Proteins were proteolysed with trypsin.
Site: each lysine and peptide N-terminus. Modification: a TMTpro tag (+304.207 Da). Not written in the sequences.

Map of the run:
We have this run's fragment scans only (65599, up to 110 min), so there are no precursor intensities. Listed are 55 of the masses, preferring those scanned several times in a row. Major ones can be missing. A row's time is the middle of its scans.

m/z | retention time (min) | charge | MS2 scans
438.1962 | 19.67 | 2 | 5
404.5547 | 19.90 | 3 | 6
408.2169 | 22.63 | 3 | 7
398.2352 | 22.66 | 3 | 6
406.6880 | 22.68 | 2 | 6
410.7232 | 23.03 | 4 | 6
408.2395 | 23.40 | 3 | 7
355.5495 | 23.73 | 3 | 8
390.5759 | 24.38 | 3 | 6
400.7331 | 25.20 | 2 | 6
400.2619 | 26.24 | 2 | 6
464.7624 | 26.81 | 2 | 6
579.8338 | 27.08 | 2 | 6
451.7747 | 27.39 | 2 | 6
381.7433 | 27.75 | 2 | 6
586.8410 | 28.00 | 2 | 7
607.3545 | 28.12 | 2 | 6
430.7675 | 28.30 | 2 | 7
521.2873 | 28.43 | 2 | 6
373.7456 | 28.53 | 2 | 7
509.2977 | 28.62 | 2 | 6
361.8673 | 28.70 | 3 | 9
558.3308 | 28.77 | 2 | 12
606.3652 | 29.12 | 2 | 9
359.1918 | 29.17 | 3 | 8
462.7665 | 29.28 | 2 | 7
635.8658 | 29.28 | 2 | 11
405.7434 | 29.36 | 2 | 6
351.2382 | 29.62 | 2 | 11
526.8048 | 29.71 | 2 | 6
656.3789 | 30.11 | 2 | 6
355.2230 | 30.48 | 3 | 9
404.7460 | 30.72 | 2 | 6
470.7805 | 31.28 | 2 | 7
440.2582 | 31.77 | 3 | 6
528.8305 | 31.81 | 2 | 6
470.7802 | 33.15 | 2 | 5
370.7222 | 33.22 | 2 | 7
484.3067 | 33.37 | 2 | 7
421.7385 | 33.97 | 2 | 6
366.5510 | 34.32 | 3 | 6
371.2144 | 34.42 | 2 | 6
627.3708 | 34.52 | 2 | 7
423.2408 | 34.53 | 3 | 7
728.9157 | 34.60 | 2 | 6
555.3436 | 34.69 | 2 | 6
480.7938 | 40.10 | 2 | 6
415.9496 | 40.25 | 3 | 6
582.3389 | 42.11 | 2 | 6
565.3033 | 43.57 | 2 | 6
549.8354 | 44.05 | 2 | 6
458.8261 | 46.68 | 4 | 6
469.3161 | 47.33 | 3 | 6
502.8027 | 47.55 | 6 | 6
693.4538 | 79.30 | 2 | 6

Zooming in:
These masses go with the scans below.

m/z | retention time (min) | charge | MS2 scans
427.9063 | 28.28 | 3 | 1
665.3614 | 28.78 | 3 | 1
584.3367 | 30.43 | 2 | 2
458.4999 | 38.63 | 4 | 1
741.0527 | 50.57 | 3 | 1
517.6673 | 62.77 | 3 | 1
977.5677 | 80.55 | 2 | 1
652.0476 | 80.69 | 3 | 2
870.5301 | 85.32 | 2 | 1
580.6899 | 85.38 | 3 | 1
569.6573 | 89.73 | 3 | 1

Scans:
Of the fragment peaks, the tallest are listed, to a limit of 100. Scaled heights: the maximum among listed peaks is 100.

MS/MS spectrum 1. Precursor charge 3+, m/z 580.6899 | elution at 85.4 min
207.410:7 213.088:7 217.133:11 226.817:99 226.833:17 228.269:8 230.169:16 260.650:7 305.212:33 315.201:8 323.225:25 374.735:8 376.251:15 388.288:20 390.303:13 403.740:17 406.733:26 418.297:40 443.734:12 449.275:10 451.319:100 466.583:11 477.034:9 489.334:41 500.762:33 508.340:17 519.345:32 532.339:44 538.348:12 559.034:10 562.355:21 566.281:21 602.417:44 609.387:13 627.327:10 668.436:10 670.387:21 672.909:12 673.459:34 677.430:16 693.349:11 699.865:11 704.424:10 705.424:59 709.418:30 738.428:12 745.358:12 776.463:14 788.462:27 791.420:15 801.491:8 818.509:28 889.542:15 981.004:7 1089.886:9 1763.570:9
Proposed sequence: LNPFLLEASK
How sure: tentative
Other possibilities: INPFLLEASK, tentative
Marked peaks for the first candidate: [(305.212, "cleaved tag"), (390.303, "a1"), (418.297, "b1"), (451.319, "y1"), (532.339, "b2"), (538.348, "y2"), (609.387, "y3"), (738.428, "y4"), (776.463, "b4"), (889.542, "b5")]

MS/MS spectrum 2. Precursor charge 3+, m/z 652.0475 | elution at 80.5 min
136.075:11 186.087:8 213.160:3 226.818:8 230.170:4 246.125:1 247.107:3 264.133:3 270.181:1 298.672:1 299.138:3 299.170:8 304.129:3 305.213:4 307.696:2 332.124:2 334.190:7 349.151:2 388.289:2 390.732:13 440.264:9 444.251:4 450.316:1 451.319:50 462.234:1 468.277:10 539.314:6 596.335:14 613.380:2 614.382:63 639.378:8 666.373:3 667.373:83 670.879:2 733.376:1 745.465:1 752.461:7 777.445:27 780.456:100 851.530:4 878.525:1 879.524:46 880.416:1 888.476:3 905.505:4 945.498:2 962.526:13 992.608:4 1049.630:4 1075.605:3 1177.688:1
Proposed sequence: YAGALVLGQYYK
How sure: confident
Marked peaks: [(136.075, "imm(Y)"), (186.087, "GQ internal"), (213.160, "LV internal"), (270.181, "VLG internal"), (299.170, "LGQ internal"), (305.213, "cleaved tag"), (307.696, "y2 2+"), (349.151, "GQY internal"), (451.319, "y1"), (462.234, "LGQY internal"), (468.277, "b1"), (539.314, "b2"), (596.335, "b3"), (614.382, "y2"), (639.378, "a4"), (667.373, "b4"), (752.461, "a5"), (777.445, "y3"), (780.456, "b5"), (851.530, "a6"), (879.524, "b6"), (888.476, "y4-NH3"), (905.505, "y4"), (945.498, "y5-NH3"), (962.526, "y5"), (992.608, "b7"), (1049.630, "b8"), (1075.605, "y6"), (1177.688, "b9")]

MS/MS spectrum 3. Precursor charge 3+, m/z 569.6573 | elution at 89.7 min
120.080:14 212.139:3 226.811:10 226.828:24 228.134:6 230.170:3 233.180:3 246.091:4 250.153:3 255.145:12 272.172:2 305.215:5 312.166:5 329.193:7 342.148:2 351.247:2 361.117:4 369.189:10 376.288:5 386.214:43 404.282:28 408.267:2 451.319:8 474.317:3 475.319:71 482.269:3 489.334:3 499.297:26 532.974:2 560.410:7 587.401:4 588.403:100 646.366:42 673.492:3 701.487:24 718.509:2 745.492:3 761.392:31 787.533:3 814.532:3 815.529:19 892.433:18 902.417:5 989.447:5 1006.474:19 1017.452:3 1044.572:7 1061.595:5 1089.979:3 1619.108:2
Proposed sequence: VALLNMDFLGGPR
How sure: confident
Marked peaks: [(120.080, "imm(F)"), (228.134, "LN internal"), (246.091, "NM internal"), (250.153, "y5 2+"), (255.145, "y2-NH3"), (272.172, "y2"), (305.215, "cleaved tag"), (312.166, "y3-NH3"), (329.193, "y3"), (361.117, "NMD internal"), (369.189, "y4-NH3"), (376.288, "a1"), (386.214, "y4"), (404.282, "b1"), (475.319, "b2"), (482.269, "y5-NH3"), (499.297, "y5"), (560.410, "a3"), (588.403, "b3"), (646.366, "y6"), (673.492, "a4"), (701.487, "b4"), (761.392, "y7"), (787.533, "a5"), (815.529, "b5"), (892.433, "y8"), (989.447, "y9-NH3"), (1006.474, "y9"), (1044.572, "b7-NH3"), (1061.595, "b7")]

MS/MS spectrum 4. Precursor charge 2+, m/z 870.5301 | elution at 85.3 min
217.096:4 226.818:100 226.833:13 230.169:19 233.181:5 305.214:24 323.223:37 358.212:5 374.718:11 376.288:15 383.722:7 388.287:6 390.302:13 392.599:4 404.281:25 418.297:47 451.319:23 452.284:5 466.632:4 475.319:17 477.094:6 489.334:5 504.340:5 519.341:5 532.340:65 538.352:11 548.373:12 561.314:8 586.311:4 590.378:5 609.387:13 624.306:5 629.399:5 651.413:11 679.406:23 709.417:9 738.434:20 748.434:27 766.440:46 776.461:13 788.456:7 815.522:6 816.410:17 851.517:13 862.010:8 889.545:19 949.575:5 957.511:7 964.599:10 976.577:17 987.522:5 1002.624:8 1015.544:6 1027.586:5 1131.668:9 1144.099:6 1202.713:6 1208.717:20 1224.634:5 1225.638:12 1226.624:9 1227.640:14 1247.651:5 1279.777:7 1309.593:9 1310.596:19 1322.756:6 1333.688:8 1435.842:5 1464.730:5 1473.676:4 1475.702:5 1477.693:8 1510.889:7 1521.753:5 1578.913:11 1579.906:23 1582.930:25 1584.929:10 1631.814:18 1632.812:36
Proposed sequence: LNPFLLEASK
How sure: tentative
Other possibilities: INPFLLEASK, tentative
Marked peaks for the first candidate: [(305.214, "cleaved tag"), (358.212, "PFL internal"), (390.302, "a1"), (418.297, "b1"), (451.319, "y1"), (504.340, "a2"), (532.340, "b2"), (538.352, "y2"), (609.387, "y3"), (629.399, "b3"), (738.434, "y4"), (776.461, "b4"), (851.517, "y5"), (862.010, "parent-NH3 2+"), (889.545, "b5"), (964.599, "y6"), (1002.624, "b6"), (1131.668, "b7"), (1202.713, "b8"), (1208.717, "y8"), (1322.756, "y9")]

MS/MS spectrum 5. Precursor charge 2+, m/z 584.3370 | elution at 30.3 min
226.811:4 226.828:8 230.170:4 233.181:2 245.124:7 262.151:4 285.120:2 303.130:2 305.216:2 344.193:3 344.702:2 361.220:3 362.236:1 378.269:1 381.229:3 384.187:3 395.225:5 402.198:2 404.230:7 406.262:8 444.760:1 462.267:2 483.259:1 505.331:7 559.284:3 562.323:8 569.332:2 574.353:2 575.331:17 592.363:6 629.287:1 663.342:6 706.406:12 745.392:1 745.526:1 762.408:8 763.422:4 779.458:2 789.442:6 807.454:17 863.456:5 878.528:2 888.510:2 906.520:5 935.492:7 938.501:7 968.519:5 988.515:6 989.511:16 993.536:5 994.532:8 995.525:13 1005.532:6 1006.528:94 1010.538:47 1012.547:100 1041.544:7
Proposed sequence: TVSNTVSR
How sure: confident
Marked peaks: [(245.124, "y2-NH3"), (262.151, "y2"), (285.120, "SNT-H2O internal"), (303.130, "SNT internal"), (305.216, "cleaved tag"), (344.193, "y3-NH3"), (361.220, "y3"), (378.269, "a1"), (402.198, "VSNT internal"), (406.262, "b1"), (462.267, "y4"), (505.331, "b2"), (559.284, "y5-NH3"), (574.353, "b3-H2O"), (575.331, "parent-H2O 2+"), (592.363, "b3"), (663.342, "y6"), (706.406, "b4"), (762.408, "y7"), (779.458, "a5"), (789.442, "b5-H2O"), (807.454, "b5"), (878.528, "a6"), (888.510, "b6-H2O"), (906.520, "b6")]

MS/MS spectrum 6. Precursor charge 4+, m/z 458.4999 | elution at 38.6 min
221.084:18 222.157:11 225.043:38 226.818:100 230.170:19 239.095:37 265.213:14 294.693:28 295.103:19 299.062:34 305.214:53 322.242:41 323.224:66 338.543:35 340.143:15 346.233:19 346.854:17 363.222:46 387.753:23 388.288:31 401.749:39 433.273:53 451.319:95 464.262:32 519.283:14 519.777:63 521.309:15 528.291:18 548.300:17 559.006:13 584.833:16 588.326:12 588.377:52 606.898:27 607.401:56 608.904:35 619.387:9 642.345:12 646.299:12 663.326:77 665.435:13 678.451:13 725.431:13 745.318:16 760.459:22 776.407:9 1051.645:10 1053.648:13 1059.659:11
Proposed sequence: QN[Deamidated]DLQAMHHK
How sure: fairly confident
Other possibilities: Q[Deamidated]NDLQAMHHK, doubtful
Marked peaks for the first candidate: [(294.693, "y2 2+"), (305.214, "cleaved tag"), (340.143, "AMH internal"), (363.222, "y3 2+"), (433.273, "b1"), (451.319, "y1"), (464.262, "y5 2+"), (519.777, "y6-NH3 2+"), (528.291, "y6 2+"), (548.300, "b2"), (584.833, "y7 2+"), (588.377, "y2"), (642.345, "y8 2+"), (646.299, "b3-NH3"), (663.326, "b3"), (725.431, "y3"), (776.407, "b4")]

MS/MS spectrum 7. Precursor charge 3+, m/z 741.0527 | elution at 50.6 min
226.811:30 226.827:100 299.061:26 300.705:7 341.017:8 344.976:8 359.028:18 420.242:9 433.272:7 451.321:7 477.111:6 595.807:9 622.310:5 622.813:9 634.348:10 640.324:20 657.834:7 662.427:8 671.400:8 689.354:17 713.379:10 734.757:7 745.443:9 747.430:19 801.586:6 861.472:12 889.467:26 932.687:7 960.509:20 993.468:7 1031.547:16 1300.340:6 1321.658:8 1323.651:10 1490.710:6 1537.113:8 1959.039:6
Proposed sequence: QNSLNSNQAASISIEGQR
How sure: fairly confident
Marked peaks: [(433.272, "b1"), (634.348, "b3"), (689.354, "y6"), (747.430, "b4"), (861.472, "b5"), (889.467, "y8"), (960.509, "y9"), (1031.547, "y10")]

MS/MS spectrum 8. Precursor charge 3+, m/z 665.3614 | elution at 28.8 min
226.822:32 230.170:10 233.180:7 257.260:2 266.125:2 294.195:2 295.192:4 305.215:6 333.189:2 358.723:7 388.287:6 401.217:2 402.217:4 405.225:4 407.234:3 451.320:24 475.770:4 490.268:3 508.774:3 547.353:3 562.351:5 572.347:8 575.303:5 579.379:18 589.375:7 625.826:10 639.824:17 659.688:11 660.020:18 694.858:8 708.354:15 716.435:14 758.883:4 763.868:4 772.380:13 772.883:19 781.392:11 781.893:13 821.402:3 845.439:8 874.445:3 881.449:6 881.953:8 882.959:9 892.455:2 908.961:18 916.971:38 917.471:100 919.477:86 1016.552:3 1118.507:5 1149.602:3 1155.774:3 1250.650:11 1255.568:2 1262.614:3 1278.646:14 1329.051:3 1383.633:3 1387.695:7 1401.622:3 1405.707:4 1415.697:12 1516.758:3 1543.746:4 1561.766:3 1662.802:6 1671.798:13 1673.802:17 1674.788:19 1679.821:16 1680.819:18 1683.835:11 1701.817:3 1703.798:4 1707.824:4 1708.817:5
Proposed sequence: GARPYEGNEHQK
How sure: confident
Marked peaks: [(295.192, "b3 2+"), (305.215, "cleaved tag"), (358.723, "y3 2+"), (451.320, "y1"), (508.774, "y6 2+"), (562.351, "y2-NH3"), (572.347, "b3-NH3"), (575.303, "b8 2+"), (579.379, "y2"), (589.375, "b3"), (639.824, "b9 2+"), (659.688, "parent-NH3 3+"), (660.020, "parent-NH3 3+ M+1"), (708.354, "b10 2+"), (716.435, "y3"), (763.868, "b11-NH3 2+"), (772.380, "b11 2+"), (772.883, "y10-NH3 2+"), (1016.552, "y6"), (1149.602, "b8"), (1250.650, "a9"), (1278.646, "b9"), (1387.695, "y9-H2O"), (1405.707, "y9"), (1415.697, "b10"), (1543.746, "b11")]

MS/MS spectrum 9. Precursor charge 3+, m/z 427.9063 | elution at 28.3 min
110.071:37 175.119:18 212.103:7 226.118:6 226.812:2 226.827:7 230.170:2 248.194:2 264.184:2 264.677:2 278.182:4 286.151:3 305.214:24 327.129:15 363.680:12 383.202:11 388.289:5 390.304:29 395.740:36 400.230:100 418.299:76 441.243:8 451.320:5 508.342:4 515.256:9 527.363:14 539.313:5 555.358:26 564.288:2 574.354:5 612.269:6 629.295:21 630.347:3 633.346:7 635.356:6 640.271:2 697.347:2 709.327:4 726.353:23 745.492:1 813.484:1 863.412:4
Proposed sequence: IHPNDPQR via the M+1 peak
How sure: confident
Marked peaks: [(110.071, "imm(H)"), (175.119, "y1"), (212.103, "PN internal"), (226.118, "PQ internal"), (278.182, "b2 2+"), (286.151, "y2-NH3"), (305.214, "cleaved tag"), (327.129, "PND internal"), (363.680, "y6 2+"), (383.202, "y3-NH3"), (390.304, "a1"), (400.230, "y3"), (418.299, "b1"), (441.243, "b5 2+"), (515.256, "y4"), (527.363, "a2"), (555.358, "b2"), (612.269, "y5-NH3"), (629.295, "y5"), (709.327, "y6-NH3"), (726.353, "y6"), (863.412, "y7")]

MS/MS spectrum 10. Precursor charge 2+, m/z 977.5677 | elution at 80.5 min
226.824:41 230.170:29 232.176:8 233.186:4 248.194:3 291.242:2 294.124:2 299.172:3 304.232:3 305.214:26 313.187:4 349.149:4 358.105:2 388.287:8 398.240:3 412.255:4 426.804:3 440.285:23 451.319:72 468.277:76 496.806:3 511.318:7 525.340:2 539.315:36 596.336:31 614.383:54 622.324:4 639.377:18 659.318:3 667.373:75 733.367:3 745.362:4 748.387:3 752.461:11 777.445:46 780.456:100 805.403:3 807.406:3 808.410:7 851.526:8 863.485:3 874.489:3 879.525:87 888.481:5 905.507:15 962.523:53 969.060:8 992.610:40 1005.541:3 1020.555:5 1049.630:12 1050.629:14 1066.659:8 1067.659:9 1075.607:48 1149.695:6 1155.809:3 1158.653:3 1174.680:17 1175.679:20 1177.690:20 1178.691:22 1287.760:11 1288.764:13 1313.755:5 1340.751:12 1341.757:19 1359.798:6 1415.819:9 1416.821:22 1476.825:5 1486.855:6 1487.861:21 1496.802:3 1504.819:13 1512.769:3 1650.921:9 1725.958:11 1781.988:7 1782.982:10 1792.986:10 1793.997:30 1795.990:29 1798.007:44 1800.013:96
The same neutral mass as scan 2, at another charge and at about the same time. Shared peaks include that scan's b8, b9, y1, y2, y3, y4, y5 and y6.
Proposed sequence: YAGALVLGQYYK
How sure: confident
Marked peaks: [(299.172, "LGQ internal"), (305.214, "cleaved tag"), (313.187, "AGAL internal"), (349.149, "GQY internal"), (398.240, "VLGQ internal"), (440.285, "a1"), (451.319, "y1"), (468.277, "b1"), (511.318, "a2"), (539.315, "b2"), (596.336, "b3"), (614.383, "y2"), (639.377, "a4"), (667.373, "b4"), (752.461, "a5"), (777.445, "y3"), (780.456, "b5"), (851.526, "a6"), (879.525, "b6"), (888.481, "y4-NH3"), (905.507, "y4"), (962.523, "y5"), (969.060, "parent-NH3 2+"), (992.610, "b7"), (1049.630, "b8"), (1050.629, "b8 M+1"), (1075.607, "y6"), (1149.695, "a9"), (1174.680, "y7"), (1175.679, "y7 M+1"), (1177.690, "b9"), (1178.691, "b9 M+1"), (1287.760, "y8"), (1288.764, "y8 M+1"), (1340.751, "b10"), (1341.757, "b10 M+1"), (1415.819, "y10"), (1486.855, "y11")]

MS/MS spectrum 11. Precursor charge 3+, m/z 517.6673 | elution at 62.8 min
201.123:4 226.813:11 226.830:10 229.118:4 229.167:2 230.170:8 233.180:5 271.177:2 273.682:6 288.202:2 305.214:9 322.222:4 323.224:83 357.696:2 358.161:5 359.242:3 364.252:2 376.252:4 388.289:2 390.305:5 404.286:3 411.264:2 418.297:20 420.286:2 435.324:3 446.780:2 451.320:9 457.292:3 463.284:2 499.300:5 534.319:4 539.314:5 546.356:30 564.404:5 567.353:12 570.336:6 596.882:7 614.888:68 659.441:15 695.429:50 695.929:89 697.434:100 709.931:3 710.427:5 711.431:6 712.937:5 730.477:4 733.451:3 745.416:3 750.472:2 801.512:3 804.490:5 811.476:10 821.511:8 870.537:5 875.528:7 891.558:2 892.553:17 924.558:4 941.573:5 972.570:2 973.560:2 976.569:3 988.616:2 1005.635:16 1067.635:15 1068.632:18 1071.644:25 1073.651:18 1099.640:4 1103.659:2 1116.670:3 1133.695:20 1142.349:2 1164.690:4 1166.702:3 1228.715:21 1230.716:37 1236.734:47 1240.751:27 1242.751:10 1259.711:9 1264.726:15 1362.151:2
Proposed sequence: IQLADRVK
How sure: leaning
Marked peaks: [(305.214, "cleaved tag"), (390.305, "a1"), (411.264, "y4 2+"), (418.297, "b1"), (446.780, "y5 2+"), (451.320, "y1"), (546.356, "b2"), (567.353, "y7 2+"), (659.441, "b3"), (730.477, "b4"), (804.490, "y4-NH3"), (821.511, "y4"), (875.528, "y5-NH3"), (892.553, "y5"), (988.616, "y6-NH3"), (1005.635, "y6"), (1116.670, "y7-NH3"), (1133.695, "y7")]

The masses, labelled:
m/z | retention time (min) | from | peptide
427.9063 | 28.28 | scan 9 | IHPNDPQR via the M+1 peak
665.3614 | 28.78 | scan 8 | GARPYEGNEHQK
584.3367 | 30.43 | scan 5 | TVSNTVSR
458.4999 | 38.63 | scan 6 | QN[Deamidated]DLQAMHHK (site uncertain)
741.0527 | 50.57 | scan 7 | QNSLNSNQAASISIEGQR
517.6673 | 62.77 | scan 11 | IQLADRVK (uncertain)
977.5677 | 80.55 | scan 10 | YAGALVLGQYYK
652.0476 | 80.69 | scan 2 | YAGALVLGQYYK
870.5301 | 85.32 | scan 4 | LNPFLLEASK (I or L uncertain)
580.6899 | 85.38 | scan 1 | LNPFLLEASK (I or L uncertain)
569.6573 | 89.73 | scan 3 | VALLNMDFLGGPR